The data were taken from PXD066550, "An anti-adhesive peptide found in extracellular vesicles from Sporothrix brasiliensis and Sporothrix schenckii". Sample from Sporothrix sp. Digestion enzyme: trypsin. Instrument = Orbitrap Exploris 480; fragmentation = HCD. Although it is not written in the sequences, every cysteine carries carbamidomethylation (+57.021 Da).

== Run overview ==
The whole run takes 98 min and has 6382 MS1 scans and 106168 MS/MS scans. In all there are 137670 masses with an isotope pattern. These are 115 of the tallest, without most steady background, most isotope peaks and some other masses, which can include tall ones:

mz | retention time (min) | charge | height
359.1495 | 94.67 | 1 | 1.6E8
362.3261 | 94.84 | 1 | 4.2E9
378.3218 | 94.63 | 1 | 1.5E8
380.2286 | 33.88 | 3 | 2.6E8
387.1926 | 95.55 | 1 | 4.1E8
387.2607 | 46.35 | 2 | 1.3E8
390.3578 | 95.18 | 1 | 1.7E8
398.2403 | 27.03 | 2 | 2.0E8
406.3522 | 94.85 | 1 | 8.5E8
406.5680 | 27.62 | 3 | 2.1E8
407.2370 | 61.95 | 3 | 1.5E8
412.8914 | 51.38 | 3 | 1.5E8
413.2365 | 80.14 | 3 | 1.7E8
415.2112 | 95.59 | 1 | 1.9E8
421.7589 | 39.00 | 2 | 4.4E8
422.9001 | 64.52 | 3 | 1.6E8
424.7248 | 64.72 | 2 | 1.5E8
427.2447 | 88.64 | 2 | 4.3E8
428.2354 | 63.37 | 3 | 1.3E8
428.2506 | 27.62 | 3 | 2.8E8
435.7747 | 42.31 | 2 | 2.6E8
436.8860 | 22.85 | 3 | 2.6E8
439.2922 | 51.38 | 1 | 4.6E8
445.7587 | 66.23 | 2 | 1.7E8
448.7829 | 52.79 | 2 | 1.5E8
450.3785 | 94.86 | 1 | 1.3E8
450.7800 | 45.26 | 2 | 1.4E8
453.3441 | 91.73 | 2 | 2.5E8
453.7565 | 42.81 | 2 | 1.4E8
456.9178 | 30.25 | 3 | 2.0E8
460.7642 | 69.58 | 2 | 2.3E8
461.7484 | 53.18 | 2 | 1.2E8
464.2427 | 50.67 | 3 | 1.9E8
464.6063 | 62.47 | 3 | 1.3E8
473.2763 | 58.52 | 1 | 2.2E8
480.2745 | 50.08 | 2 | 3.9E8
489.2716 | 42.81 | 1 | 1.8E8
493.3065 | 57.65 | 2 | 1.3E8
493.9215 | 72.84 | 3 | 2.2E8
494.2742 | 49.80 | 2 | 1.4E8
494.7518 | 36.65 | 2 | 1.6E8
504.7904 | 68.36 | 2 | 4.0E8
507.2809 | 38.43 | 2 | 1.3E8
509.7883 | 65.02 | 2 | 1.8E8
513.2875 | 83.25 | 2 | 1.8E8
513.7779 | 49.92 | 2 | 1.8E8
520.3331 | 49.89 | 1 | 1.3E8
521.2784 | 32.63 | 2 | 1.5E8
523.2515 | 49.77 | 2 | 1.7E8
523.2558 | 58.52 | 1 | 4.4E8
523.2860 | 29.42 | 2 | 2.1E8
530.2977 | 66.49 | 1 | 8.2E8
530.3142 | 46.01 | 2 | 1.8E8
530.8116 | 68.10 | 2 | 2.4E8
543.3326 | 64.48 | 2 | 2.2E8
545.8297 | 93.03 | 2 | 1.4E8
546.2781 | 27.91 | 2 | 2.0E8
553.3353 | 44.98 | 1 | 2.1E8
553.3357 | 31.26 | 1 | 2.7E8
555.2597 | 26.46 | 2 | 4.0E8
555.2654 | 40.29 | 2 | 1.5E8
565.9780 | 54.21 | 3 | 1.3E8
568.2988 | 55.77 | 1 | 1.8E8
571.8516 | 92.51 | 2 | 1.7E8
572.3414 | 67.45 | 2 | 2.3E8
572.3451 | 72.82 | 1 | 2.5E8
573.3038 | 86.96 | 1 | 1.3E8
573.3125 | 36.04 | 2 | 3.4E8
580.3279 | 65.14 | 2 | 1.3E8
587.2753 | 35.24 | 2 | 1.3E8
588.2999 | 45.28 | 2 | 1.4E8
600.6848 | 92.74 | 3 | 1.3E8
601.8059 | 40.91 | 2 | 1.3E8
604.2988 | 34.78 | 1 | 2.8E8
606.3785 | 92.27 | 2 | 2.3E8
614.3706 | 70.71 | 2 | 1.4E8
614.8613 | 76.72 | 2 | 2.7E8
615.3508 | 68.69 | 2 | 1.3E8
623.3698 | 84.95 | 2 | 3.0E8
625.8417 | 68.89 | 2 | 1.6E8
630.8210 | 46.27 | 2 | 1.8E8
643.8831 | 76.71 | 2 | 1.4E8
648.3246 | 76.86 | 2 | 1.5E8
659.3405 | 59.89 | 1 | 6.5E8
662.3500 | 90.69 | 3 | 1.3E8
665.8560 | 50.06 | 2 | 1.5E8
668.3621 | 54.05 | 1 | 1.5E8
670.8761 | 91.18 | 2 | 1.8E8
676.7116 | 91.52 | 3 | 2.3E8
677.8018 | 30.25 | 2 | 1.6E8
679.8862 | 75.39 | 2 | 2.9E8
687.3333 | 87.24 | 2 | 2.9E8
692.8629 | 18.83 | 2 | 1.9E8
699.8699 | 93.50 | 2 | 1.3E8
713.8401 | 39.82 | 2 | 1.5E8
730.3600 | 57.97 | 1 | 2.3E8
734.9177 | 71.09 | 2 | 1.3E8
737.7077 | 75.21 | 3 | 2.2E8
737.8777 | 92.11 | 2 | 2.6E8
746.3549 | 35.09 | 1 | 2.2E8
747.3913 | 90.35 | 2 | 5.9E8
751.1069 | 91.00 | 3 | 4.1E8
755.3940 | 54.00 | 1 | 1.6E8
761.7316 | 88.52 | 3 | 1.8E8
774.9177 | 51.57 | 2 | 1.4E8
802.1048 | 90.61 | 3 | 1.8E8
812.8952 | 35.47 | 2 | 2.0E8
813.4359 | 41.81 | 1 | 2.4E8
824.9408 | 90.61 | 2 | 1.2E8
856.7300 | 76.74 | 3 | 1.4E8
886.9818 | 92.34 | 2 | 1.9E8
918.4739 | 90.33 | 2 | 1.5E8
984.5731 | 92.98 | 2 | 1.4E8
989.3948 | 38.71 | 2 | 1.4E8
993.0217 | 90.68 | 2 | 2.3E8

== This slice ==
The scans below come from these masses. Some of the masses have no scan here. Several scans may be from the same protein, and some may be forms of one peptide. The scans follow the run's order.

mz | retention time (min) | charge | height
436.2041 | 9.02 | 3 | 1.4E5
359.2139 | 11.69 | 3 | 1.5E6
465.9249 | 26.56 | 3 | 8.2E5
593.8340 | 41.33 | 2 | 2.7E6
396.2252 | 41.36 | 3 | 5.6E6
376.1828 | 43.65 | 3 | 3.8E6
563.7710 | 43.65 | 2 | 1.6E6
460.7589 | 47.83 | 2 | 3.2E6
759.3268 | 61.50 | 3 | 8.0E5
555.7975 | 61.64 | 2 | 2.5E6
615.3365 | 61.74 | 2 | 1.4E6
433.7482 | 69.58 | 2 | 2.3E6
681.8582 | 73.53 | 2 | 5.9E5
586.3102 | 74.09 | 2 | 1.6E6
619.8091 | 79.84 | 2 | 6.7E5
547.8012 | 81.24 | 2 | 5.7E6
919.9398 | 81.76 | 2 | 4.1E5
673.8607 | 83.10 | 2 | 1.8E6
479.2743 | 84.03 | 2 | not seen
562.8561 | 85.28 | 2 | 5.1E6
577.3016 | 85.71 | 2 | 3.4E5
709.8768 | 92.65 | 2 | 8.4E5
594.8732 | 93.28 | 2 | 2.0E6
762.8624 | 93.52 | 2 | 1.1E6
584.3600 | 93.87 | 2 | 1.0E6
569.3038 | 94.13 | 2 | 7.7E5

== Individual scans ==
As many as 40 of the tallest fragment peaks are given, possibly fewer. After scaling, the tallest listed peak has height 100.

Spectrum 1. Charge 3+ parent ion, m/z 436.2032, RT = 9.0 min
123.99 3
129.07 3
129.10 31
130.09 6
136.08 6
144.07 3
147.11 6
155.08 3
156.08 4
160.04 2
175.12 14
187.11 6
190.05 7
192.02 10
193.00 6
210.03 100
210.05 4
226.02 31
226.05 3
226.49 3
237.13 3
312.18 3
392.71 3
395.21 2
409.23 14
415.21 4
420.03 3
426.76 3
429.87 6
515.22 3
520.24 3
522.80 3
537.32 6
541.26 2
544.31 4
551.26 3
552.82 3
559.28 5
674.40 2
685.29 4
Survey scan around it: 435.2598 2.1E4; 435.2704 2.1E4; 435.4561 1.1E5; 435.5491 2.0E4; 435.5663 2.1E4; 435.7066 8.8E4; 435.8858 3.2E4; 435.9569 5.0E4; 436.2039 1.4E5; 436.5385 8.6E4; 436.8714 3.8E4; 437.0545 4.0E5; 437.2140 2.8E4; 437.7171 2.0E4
ID: (ac)-M(ox)EDQAHKPHR
Reliability: 0.60
Protein: Glycoside hydrolase 2 (Mannanase, beta-galactosidase) (BMS1, A0ABP0CNA4, Sporothrix eucalyptigena), if the peptide is right
Fragment ions:
y1: 175.12
b1: 190.05
y2: 312.18
y3: 409.23
y4: 537.32
y9++: 559.28

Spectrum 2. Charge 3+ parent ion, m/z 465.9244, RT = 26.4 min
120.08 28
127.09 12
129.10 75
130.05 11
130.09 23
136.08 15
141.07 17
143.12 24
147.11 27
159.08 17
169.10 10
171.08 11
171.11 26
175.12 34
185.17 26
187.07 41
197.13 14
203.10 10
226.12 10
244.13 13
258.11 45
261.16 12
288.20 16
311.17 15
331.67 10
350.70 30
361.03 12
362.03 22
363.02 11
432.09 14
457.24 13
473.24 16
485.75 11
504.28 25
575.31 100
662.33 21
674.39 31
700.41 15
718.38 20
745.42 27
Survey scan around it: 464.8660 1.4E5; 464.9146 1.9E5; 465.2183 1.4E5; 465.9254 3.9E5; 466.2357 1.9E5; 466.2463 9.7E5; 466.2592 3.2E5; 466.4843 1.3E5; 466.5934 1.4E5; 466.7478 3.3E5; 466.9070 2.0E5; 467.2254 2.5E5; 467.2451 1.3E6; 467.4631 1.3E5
ID: QLLAGGPGKTPDGGK
Reliability: 0.90
Protein: Mitochondrial succinate-fumarate transporter (SFC1, A0ABP0B099, Sporothrix eucalyptigena)
Fragment ions:
y1-H2O: 129.10
y1-NH3: 130.09
y1: 147.11
y3-NH3: 244.13
y3: 261.16
y10++: 457.24
y5: 473.24
y11++: 485.75

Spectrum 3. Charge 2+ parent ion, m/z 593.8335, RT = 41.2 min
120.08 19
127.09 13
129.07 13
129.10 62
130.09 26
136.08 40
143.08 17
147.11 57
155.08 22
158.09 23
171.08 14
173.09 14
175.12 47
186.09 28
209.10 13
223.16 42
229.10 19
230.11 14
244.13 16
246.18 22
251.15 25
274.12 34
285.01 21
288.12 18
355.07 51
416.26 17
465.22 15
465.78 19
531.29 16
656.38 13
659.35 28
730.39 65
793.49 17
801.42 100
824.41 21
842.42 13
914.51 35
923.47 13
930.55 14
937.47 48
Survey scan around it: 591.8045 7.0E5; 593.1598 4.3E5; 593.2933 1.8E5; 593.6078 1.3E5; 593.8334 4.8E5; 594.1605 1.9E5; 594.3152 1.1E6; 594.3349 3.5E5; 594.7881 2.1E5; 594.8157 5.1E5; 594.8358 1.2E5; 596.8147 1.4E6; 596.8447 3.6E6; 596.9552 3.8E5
ID: NAAHALYTVVK
Reliability: 0.99
Protein: Mitochondrial succinate-fumarate transporter (SFC1, A0ABP0B099, Sporothrix eucalyptigena)
Fragment ions:
y1-H2O: 129.10
y1-NH3: 130.09
immonium Y: 136.08
y1: 147.11
a2: 158.09
b2: 186.09
y2: 246.18
b5: 465.22
y8++: 465.78
y7: 793.49
b8-H2O: 824.41
b8: 842.42
b9-H2O: 923.47
y8: 930.55

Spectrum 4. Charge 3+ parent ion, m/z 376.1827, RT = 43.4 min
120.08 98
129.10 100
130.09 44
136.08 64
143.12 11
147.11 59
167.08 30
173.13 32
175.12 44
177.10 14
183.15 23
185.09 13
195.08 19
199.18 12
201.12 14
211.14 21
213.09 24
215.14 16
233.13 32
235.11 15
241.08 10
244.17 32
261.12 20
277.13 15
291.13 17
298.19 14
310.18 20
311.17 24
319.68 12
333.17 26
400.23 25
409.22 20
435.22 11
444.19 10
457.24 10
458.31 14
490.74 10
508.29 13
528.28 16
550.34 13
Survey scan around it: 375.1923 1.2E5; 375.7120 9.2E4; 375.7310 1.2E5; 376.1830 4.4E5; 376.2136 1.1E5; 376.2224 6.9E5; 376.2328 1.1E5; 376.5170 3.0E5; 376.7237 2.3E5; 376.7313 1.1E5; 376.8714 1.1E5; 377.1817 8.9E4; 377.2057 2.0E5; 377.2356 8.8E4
ID: QEGFHAFYK
Reliability: 0.99
Protein: Mitochondrial succinate-fumarate transporter (SFC1, A0ABP0B099, Sporothrix eucalyptigena)
Fragment ions:
immonium F: 120.08
y1-H2O: 129.10
y1-NH3: 130.09
immonium Y: 136.08
y1: 147.11
b2-NH3: 241.08
b5-H2O++: 291.13
y2: 310.18
y5++: 333.17
y7++: 435.22
b4-H2O: 444.19
y3: 457.24
y8-H2O++: 490.74
y4: 528.28

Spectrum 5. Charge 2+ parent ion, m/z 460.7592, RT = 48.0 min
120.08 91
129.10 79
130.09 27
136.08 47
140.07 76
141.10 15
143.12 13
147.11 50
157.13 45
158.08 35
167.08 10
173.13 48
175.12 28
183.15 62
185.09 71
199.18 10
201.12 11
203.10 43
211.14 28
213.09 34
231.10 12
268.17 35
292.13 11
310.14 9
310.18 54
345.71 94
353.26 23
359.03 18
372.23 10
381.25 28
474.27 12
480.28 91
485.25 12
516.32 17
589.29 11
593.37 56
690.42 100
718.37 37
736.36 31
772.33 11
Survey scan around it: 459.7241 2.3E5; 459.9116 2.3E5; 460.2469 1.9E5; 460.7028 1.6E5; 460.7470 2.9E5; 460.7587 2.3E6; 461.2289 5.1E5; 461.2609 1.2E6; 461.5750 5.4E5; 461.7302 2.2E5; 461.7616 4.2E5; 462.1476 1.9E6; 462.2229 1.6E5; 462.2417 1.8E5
ID: ETPLGLYK
Reliability: 0.99
Protein: Mitochondrial succinate-fumarate transporter (SFC1, A0ABP0B099, Sporothrix eucalyptigena)
Fragment ions:
y1-H2O: 129.10
y1-NH3: 130.09
immonium Y: 136.08
y1: 147.11
int. PL-CO: 183.15
a2: 203.10
int. PL: 211.14
b2-H2O: 213.09
b2: 231.10
int. PLG: 268.17
b3-H2O: 310.14
y2: 310.18
y6++: 345.71
int. PLGL: 381.25
y4: 480.28
y5: 593.37
y6: 690.42

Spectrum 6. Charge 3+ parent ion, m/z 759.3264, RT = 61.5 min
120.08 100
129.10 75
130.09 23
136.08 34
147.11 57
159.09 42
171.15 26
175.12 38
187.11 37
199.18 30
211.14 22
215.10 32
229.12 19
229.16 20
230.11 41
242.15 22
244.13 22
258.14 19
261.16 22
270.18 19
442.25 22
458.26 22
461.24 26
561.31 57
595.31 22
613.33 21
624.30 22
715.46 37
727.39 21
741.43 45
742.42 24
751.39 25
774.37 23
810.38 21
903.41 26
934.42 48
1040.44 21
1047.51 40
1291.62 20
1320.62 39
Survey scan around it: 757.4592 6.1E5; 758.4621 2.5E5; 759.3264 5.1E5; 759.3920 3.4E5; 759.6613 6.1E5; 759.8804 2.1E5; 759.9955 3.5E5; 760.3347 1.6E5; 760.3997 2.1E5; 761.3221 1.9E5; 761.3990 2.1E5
ID: KEAGTTADEFGEDDWYDAQK
Reliability: 0.90
Protein: Glycoside hydrolase 2 (Mannanase, beta-galactosidase) (BMS1, A0ABP0CNA4, Sporothrix eucalyptigena)
Fragment ions:
immonium F: 120.08
y1-H2O: 129.10
y1-NH3: 130.09
immonium Y: 136.08
y1: 147.11
immonium W: 159.09
int. AGT: 230.11
b5++: 244.13
b2: 258.14
y4: 461.24
y5: 624.30
b8: 774.37
y6: 810.38
b9: 903.41
y8: 1040.44

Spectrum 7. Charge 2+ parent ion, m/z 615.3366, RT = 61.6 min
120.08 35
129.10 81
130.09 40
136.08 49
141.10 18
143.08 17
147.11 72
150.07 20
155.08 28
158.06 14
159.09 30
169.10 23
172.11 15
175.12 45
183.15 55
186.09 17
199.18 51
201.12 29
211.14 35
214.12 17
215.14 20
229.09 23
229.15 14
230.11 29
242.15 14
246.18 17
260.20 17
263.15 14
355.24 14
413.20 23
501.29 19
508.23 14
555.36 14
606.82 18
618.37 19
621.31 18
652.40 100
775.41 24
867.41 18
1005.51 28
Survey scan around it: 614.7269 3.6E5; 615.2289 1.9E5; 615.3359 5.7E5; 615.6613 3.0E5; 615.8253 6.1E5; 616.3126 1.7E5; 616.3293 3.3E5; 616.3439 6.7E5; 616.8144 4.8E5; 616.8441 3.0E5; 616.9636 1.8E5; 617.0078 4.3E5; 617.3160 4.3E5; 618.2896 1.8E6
Compared with scan 3, the neutral mass is about 43.01 Da heavier. Recurring here: that scan's y1 and y2. Moved by the same mass: that scan's b2 to 229.09, b5 to 508.23.
ID: (carb)-NAAHALYTVVK
Reliability: 0.85
Protein: Mitochondrial succinate-fumarate transporter (SFC1, A0ABP0B099, Sporothrix eucalyptigena)
Fragment ions:
y1-H2O: 129.10
y1-NH3: 130.09
immonium Y: 136.08
y1: 147.11
b1: 158.06
b2: 229.09
y2-NH3: 229.15
y2: 246.18
b5: 508.23
prec-NH3++: 606.82
b6: 621.31
b8-H2O: 867.41

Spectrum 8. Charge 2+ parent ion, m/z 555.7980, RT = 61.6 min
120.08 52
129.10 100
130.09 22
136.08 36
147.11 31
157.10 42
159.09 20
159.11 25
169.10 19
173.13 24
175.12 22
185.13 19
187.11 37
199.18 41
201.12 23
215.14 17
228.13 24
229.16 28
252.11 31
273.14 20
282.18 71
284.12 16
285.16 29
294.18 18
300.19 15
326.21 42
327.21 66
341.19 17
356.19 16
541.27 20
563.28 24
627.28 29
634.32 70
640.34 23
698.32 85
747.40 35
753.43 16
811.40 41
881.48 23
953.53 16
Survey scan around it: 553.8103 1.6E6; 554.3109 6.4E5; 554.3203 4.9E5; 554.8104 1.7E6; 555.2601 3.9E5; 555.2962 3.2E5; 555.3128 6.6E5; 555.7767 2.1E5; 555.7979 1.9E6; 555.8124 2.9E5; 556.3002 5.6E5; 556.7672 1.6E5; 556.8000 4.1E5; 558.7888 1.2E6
ID: VSLIAADM(ox)FK
Reliability: 0.99
Protein: Mitochondrial succinate-fumarate transporter (SFC1, A0ABP0B099, Sporothrix eucalyptigena)
Fragment ions:
immonium F: 120.08
y1-H2O: 129.10
y1-NH3: 130.09
y1: 147.11
a2: 159.11
b2-H2O: 169.10
b2: 187.11
b3-H2O: 282.18
y2: 294.18
b3: 300.19
y5-CH4SO: 563.28
y5: 627.28
y6-CH4SO: 634.32
y6: 698.32
y7-CH4SO: 747.40
y7: 811.40

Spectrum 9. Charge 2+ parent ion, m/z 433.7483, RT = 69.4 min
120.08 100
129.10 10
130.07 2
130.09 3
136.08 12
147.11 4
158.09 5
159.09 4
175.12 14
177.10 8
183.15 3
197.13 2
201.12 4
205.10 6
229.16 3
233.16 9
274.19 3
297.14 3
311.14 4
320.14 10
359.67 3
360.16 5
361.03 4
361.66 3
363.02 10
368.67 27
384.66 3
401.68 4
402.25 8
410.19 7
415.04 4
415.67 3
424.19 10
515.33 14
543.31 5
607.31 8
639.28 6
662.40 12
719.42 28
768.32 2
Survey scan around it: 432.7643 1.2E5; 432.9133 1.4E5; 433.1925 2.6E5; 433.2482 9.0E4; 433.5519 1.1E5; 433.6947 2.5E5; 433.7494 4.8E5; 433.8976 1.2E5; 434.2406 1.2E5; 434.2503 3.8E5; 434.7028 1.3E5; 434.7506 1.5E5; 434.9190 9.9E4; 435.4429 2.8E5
ID: FGFLQVR
Reliability: 0.99
Protein: Glycoside hydrolase 2 (Mannanase, beta-galactosidase) (BMS1, A0ABP0CNA4, Sporothrix eucalyptigena)
Fragment ions:
immonium F: 120.08
y1-NH3: 158.09
y1: 175.12
a2: 177.10
b2: 205.10
y2: 274.19
y3: 402.25
y4: 515.33
y5: 662.40
y6: 719.42

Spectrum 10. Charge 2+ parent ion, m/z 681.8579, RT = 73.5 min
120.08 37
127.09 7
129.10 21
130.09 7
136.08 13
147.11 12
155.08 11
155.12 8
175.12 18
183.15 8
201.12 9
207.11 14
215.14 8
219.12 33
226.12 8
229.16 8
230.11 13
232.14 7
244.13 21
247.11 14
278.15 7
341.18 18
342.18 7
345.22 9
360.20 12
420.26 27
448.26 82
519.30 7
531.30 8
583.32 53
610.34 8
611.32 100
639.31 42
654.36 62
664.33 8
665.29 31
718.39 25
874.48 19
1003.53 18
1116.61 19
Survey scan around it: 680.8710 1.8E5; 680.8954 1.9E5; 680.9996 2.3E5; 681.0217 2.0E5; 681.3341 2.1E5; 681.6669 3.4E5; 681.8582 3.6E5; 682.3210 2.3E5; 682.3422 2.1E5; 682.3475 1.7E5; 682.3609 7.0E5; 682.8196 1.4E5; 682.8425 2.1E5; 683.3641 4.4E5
ID: M(ox)VIEGVPAEFVR
Reliability: 0.45
Alternative assignments: M(ox)VLEGVPAEFVR 0.45
Leucine and isoleucine cannot be told apart here.
Protein: Glycoside hydrolase 2 (Mannanase, beta-galactosidase) (BMS1, A0ABP0CNA4, Sporothrix eucalyptigena)
Fragment ions (first sequence):
immonium F: 120.08
y1: 175.12
a2: 219.12
b2: 247.11
b3-H2O: 342.18
b3: 360.20
y6: 718.39
y8: 874.48
y9: 1003.53
y10: 1116.61

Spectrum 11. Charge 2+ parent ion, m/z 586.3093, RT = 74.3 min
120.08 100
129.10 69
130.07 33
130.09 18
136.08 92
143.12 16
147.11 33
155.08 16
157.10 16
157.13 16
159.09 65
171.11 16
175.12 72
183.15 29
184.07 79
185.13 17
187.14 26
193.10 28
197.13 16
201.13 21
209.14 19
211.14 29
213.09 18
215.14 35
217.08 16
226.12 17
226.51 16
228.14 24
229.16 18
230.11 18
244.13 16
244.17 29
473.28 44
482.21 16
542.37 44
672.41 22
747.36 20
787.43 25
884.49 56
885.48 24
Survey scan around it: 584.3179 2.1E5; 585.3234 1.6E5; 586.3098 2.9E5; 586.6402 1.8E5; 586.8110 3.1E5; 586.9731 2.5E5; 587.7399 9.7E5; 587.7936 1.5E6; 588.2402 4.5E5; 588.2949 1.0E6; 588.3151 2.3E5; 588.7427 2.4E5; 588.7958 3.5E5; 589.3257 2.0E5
ID: WTPDAIEALR
Reliability: 0.80
Protein: Glycoside hydrolase 2 (Mannanase, beta-galactosidase) (BMS1, A0ABP0CNA4, Sporothrix eucalyptigena), if the peptide is right
Fragment ions:
immonium W: 159.09
y1: 175.12
b4-H2O: 482.21
y6: 672.41
y7: 787.43
y8: 884.49

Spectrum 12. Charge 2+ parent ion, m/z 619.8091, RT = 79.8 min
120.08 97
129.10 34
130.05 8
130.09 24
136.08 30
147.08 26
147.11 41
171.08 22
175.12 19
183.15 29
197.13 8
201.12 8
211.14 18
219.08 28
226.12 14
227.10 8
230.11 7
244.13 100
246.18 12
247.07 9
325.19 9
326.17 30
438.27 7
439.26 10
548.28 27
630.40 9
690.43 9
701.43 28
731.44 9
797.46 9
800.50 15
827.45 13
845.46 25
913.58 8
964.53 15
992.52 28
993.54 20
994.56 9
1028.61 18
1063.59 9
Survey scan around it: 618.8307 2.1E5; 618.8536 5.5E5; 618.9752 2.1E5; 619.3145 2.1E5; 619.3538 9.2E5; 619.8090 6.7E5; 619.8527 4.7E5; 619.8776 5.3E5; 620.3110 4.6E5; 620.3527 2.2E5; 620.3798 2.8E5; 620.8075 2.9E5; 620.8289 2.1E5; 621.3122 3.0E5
ID: DMFNSALEIAK
Reliability: 0.90
Protein: Glycoside hydrolase 2 (Mannanase, beta-galactosidase) (BMS1, A0ABP0CNA4, Sporothrix eucalyptigena)
Fragment ions:
immonium F: 120.08
y1-H2O: 129.10
y1-NH3: 130.09
y1: 147.11
y2-NH3: 201.12
a2: 219.08
b2: 247.07
y7: 731.44
y8-H2O: 827.45
y8: 845.46
y9: 992.52

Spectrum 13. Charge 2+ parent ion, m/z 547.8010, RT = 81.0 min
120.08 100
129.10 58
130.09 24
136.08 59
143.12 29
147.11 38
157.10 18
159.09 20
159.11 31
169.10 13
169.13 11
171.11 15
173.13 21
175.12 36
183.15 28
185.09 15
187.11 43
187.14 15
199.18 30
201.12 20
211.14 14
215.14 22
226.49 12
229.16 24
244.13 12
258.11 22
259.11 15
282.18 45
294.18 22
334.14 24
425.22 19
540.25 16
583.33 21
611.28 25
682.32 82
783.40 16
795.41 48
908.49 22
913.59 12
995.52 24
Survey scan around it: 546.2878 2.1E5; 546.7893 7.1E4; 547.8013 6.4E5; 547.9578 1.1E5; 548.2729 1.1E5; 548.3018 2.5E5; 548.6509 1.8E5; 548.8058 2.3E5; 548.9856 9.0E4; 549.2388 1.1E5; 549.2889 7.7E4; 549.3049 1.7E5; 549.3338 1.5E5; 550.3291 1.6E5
Against scan 8, the neutral mass is about 15.99 Da lighter. Recurring here: that scan's b2, y1 and y2. Moved by the same mass: scan 8's y5 to 611.28, y6 to 682.32, y7 to 795.41.
ID: VSLIAADMFK
Reliability: 0.99
Protein: Mitochondrial succinate-fumarate transporter (SFC1, A0ABP0B099, Sporothrix eucalyptigena)
Fragment ions:
immonium F: 120.08
y1-H2O: 129.10
y1-NH3: 130.09
y1: 147.11
a2: 159.11
b2-H2O: 169.10
int. SL-CO: 173.13
b2: 187.11
int. SL: 201.12
int. AAD: 258.11
b3-H2O: 282.18
y2: 294.18
y3: 425.22
y4: 540.25
y5: 611.28
y6: 682.32
b8-H2O: 783.40
y7: 795.41
y8: 908.49
y9: 995.52

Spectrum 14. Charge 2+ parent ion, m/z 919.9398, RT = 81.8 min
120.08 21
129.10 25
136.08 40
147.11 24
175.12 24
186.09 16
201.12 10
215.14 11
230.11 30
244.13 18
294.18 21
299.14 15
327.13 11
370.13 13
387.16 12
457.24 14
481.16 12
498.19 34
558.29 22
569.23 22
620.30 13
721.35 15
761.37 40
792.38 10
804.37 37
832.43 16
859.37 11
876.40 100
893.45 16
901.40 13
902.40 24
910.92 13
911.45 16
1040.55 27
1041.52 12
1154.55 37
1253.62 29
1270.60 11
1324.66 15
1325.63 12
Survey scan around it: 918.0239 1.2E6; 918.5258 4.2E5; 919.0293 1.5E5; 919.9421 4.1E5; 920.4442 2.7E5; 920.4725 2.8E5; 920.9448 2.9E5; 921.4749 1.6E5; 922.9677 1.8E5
ID: QGSNQAVNFTAYTYFK
Reliability: 0.99
Protein: Mitochondrial succinate-fumarate transporter (SFC1, A0ABP0B099, Sporothrix eucalyptigena)
Fragment ions:
immonium F: 120.08
y1-H2O: 129.10
immonium Y: 136.08
y1: 147.11
b2: 186.09
y2: 294.18
b4-NH3: 370.13
b4: 387.16
y3: 457.24
b5-NH3: 498.19
y4: 558.29
b6-NH3: 569.23
y5: 721.35
y6: 792.38
y7-NH3: 876.40
y7: 893.45
prec-H2O++: 910.92
y9: 1154.55
y10: 1253.62
y11: 1324.66

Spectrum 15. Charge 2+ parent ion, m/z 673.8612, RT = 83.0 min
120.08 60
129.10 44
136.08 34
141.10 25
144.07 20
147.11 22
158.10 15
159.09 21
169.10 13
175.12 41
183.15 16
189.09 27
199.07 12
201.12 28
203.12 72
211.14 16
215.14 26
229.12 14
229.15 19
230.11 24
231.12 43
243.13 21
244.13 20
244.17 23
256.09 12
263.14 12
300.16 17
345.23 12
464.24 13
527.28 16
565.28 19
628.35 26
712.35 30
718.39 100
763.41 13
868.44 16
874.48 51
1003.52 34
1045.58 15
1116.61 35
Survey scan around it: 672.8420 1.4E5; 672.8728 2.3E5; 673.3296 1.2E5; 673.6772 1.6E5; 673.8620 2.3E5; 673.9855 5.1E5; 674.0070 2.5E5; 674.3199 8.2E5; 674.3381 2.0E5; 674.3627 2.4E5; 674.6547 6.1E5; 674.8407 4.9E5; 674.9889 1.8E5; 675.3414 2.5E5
ID: MVIEGVPAEFVR
Reliability: 0.45
Alternative assignments: MVLEGVPAEFVR 0.45
Leucine and isoleucine cannot be told apart here.
Protein: Glycoside hydrolase 2 (Mannanase, beta-galactosidase) (BMS1, A0ABP0CNA4, Sporothrix eucalyptigena)
Fragment ions (first sequence):
immonium F: 120.08
int. PA-CO: 141.10
int. PA: 169.10
y1: 175.12
a2: 203.12
int. IE-CO: 215.14
b2: 231.12
int. IE: 243.13
int. IEG: 300.16
y6: 718.39
y8: 874.48
y9: 1003.52
y10: 1116.61

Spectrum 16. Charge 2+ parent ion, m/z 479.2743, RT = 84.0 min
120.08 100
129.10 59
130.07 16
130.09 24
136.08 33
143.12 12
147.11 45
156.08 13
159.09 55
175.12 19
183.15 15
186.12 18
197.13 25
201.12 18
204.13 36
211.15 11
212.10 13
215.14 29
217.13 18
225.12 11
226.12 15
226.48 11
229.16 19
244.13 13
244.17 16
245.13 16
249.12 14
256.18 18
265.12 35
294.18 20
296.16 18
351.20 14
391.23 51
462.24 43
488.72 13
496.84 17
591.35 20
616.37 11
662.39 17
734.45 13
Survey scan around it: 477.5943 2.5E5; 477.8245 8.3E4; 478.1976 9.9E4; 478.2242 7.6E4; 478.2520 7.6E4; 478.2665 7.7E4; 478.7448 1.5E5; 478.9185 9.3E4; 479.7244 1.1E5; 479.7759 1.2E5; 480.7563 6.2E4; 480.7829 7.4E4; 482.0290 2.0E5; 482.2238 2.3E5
ID: (pyro)-QLAASLPFK
Reliability: 0.99
Protein: Glycoside hydrolase 2 (Mannanase, beta-galactosidase) (BMS1, A0ABP0CNA4, Sporothrix eucalyptigena)
Fragment ions:
immonium F: 120.08
y1-H2O: 129.10
y1-NH3: 130.09
y1: 147.11
a2: 197.13
b2: 225.12
y2: 294.18
b3: 296.16
y3: 391.23
y5: 591.35
y6: 662.39

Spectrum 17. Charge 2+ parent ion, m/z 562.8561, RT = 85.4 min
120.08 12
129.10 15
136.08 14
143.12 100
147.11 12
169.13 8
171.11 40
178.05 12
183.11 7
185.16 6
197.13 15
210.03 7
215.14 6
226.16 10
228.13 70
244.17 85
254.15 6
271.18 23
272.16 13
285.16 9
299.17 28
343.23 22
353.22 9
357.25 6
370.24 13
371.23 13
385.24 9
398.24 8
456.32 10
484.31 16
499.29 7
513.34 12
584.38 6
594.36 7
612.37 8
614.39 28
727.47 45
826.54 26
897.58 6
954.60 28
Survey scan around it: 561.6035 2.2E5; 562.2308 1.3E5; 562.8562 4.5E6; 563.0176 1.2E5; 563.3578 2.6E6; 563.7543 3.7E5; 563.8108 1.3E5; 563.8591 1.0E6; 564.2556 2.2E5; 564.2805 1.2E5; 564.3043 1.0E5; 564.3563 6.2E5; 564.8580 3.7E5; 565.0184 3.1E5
ID: GLGAVLTGIVPK
Reliability: 0.99
Protein: Mitochondrial succinate-fumarate transporter (SFC1, A0ABP0B099, Sporothrix eucalyptigena)
Fragment ions:
y1-H2O: 129.10
a2: 143.12
y1: 147.11
int. VP-CO: 169.13
b2: 171.11
int. VP: 197.13
int. LT: 215.14
y2-H2O: 226.16
b3: 228.13
y2: 244.17
int. LTG-H2O: 254.15
a4: 271.18
int. LTG: 272.16
b4: 299.17
y3: 343.23
a5: 370.24
int. VLTG: 371.23
int. AVLT: 385.24
b5: 398.24
y4: 456.32
y5: 513.34
a7: 584.38
b7-H2O: 594.36
b7: 612.37
y6: 614.39
y7: 727.47
y8: 826.54
y9: 897.58
y10: 954.60

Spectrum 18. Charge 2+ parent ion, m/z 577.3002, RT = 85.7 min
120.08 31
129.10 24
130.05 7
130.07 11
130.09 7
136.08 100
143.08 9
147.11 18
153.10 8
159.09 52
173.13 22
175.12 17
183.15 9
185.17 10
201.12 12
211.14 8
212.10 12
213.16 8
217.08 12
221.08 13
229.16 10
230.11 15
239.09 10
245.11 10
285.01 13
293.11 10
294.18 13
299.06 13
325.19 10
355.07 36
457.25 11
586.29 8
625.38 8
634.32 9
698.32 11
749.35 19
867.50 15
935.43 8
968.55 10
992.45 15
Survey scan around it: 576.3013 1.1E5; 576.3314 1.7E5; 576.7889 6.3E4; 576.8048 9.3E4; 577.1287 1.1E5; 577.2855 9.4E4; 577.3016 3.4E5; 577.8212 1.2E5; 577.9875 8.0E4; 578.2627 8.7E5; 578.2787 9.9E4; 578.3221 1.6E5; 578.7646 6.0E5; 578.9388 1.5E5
Compared with scan 8, the neutral mass is about 43.00 Da heavier. Shared peaks include scan 8's y1, y2 and y6. Moved by the same mass: that scan's b2 to 230.11.
ID: (carb)-VSLIAADM(ox)FK
Reliability: 0.85
Protein: Mitochondrial succinate-fumarate transporter (SFC1, A0ABP0B099, Sporothrix eucalyptigena)
Fragment ions:
immonium F: 120.08
y1-H2O: 129.10
y1-NH3: 130.09
b1: 143.08
y1: 147.11
b2-H2O: 212.10
b2: 230.11
y2: 294.18
b3-H2O: 325.19
y6-CH4SO: 634.32
y6: 698.32

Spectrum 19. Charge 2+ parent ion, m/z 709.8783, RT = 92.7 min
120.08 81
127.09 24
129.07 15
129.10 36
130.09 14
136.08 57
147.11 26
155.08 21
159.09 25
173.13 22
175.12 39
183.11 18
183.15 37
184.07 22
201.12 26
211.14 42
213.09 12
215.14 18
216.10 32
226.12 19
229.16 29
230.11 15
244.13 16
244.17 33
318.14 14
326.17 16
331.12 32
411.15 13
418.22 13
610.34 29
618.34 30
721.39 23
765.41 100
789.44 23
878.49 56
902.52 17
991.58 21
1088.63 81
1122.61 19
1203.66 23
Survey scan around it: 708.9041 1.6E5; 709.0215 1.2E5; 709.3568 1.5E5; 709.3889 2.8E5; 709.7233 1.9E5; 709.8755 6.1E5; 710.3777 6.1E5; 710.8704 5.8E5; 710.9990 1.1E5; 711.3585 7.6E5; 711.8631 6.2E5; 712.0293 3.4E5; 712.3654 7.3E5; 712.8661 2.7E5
ID: TNDPLIFSLGWR
Reliability: 0.99
Protein: Glycoside hydrolase 2 (Mannanase, beta-galactosidase) (BMS1, A0ABP0CNA4, Sporothrix eucalyptigena)
Fragment ions:
immonium F: 120.08
immonium W: 159.09
int. SL-CO: 173.13
y1: 175.12
int. SL-H2O: 183.11
int. PL-CO: 183.15
int. SL: 201.12
int. PL: 211.14
int. DP: 213.09
b2: 216.10
int. DPL: 326.17
b3: 331.12
b4-NH3: 411.15
y3: 418.22
y5: 618.34
y6: 765.41
y7: 878.49
y8: 991.58
y9: 1088.63
y10: 1203.66

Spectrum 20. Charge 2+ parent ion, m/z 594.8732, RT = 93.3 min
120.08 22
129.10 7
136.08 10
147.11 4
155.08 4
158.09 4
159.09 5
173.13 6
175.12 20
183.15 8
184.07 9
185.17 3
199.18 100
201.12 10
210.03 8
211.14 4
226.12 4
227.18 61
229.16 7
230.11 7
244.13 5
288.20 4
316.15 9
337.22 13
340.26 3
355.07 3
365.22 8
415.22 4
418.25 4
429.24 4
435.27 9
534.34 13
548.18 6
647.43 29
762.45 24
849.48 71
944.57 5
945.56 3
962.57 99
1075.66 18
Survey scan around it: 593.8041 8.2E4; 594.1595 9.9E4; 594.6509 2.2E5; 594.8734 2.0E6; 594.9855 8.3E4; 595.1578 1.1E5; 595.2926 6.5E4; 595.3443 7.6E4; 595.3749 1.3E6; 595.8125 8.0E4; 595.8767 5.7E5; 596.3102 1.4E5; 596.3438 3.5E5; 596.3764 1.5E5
ID: ILLSDIVFLR
Reliability: 0.99
Protein: Glycoside hydrolase 2 (Mannanase, beta-galactosidase) (BMS1, A0ABP0CNA4, Sporothrix eucalyptigena)
Fragment ions:
immonium F: 120.08
y1-NH3: 158.09
int. LS-CO: 173.13
y1: 175.12
a2: 199.18
int. LS: 201.12
b2: 227.18
y2: 288.20
int. LSD: 316.15
b3: 340.26
int. SDIV: 415.22
y3-NH3: 418.25
int. LLSD: 429.24
y3: 435.27
y4: 534.34
y5: 647.43
y6: 762.45
y7: 849.48
y8: 962.57
y9: 1075.66

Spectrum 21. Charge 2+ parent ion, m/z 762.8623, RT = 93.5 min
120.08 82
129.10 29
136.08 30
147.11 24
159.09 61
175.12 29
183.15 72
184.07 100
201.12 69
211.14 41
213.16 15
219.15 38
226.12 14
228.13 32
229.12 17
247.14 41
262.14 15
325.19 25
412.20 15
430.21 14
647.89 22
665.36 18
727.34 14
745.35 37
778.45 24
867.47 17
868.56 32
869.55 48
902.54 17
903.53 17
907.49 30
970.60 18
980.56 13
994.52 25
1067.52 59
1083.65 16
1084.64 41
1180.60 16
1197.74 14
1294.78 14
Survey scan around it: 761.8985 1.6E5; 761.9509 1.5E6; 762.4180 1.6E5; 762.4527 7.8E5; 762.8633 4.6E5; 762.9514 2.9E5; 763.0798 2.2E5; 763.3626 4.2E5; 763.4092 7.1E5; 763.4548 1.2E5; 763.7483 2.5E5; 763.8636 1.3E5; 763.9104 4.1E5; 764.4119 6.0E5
ID: VDGWCELETFLR
Reliability: 0.90
Protein: 3-phytase (SEPCBS119000_006659, A0ABP0E467, Sporothrix epigloea)
Fragment ions:
immonium F: 120.08
immonium W: 159.09
y1: 175.12
y5: 665.36
y6: 778.45
y7: 907.49
y8: 1067.52

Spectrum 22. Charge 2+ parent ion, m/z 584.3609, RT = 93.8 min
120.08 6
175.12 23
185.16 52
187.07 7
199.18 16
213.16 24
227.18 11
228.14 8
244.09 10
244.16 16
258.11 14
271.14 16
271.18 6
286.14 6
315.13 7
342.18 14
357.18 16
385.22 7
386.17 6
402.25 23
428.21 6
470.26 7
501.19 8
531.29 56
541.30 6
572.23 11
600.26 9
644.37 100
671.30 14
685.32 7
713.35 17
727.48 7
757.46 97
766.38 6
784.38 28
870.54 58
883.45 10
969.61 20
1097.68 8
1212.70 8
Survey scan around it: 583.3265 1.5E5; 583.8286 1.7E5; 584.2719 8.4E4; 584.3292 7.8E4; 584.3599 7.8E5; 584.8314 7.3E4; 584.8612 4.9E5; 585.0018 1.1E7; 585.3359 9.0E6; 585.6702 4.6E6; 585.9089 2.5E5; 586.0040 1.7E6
ID: (carb)-GLGAVLTGIVPK
Reliability: 0.40
Protein: Mitochondrial succinate-fumarate transporter (SFC1, A0ABP0B099, Sporothrix eucalyptigena), if the peptide is right
Fragment ions:
y2: 244.16
b3: 271.14
b4: 342.18
y7: 727.48

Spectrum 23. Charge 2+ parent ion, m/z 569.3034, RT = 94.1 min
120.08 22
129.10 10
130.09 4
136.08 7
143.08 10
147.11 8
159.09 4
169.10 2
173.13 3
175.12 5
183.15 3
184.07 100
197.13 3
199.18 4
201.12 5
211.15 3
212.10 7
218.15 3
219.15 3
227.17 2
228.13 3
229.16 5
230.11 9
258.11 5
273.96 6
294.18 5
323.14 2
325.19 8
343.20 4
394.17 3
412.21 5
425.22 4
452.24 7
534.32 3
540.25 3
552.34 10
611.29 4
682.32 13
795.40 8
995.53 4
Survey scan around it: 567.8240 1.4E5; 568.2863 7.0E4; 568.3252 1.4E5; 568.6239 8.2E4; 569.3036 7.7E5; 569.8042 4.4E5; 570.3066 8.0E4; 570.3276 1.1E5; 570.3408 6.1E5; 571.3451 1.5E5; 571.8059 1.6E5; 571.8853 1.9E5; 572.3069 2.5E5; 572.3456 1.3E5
Relative to scan 18, the neutral mass is about 15.99 Da lighter. Recurring here: scan 18's b1, b2, y1 and y2. Moved by the same mass: scan 18's y6 to 682.32.
ID: (carb)-VSLIAADMFK
Reliability: 0.85
Protein: Mitochondrial succinate-fumarate transporter (SFC1, A0ABP0B099, Sporothrix eucalyptigena)
Fragment ions:
immonium F: 120.08
y1-H2O: 129.10
y1-NH3: 130.09
b1: 143.08
y1: 147.11
b2-H2O: 212.10
b2: 230.11
int. AAD: 258.11
y2: 294.18
b3-H2O: 325.19
b3: 343.20
y3: 425.22
y4: 540.25
y5: 611.29
y6: 682.32
y7: 795.40
y9: 995.53

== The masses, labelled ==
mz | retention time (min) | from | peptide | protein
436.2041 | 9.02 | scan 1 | (ac)-M(ox)EDQAHKPHR (uncertain) | BMS1, if the peptide is right
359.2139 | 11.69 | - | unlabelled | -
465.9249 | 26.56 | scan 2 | QLLAGGPGKTPDGGK | SFC1
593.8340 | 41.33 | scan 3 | NAAHALYTVVK | SFC1
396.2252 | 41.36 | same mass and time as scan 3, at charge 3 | NAAHALYTVVK | SFC1
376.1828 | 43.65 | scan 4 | QEGFHAFYK | SFC1
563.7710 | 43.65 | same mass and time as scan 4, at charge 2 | QEGFHAFYK | SFC1
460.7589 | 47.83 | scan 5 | ETPLGLYK | SFC1
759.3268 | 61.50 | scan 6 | KEAGTTADEFGEDDWYDAQK | BMS1
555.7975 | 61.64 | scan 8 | VSLIAADM(ox)FK | SFC1
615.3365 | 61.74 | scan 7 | (carb)-NAAHALYTVVK | SFC1
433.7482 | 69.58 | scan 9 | FGFLQVR | BMS1
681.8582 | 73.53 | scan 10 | M(ox)VIEGVPAEFVR (I or L uncertain) | BMS1
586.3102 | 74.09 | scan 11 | WTPDAIEALR (uncertain) | BMS1, if the peptide is right
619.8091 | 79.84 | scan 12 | DMFNSALEIAK | BMS1
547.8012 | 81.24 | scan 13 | VSLIAADMFK | SFC1
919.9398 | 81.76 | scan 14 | QGSNQAVNFTAYTYFK | SFC1
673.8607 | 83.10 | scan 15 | MVIEGVPAEFVR (I or L uncertain) | BMS1
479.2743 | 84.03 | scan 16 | (pyro)-QLAASLPFK | BMS1
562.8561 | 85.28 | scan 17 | GLGAVLTGIVPK | SFC1
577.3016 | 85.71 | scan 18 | (carb)-VSLIAADM(ox)FK | SFC1
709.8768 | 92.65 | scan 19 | TNDPLIFSLGWR | BMS1
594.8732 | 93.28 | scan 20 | ILLSDIVFLR | BMS1
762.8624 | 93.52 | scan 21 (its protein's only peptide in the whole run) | VDGWCELETFLR | 3-phytase (A0ABP0E467) (rests on one peptide)
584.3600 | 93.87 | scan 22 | (carb)-GLGAVLTGIVPK (only a guess) | SFC1, if the peptide is right
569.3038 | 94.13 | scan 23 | (carb)-VSLIAADMFK | SFC1

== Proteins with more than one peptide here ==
- Scans 2, 3, 4, 5, 7, 8, 13, 14, 17, 18 and 23: 7 peptides of Mitochondrial succinate-fumarate transporter (SFC1, A0ABP0B099, Sporothrix eucalyptigena). These scans cover residues 64-83, 96-110, 155-165, 183-198 and 259-277 of its 319 residues. Scan 22 may belong here too.
- Scans 6, 9, 10, 12, 15, 16, 19 and 20: 7 peptides of Glycoside hydrolase 2 (Mannanase, beta-galactosidase) (BMS1, A0ABP0CNA4, Sporothrix eucalyptigena). These scans cover residues 723-742, 778-789, 809-815, 828-839, 939-949, 983-992 and 1055-1063 of its 1166 residues. Scans 1 and 11 may belong here too.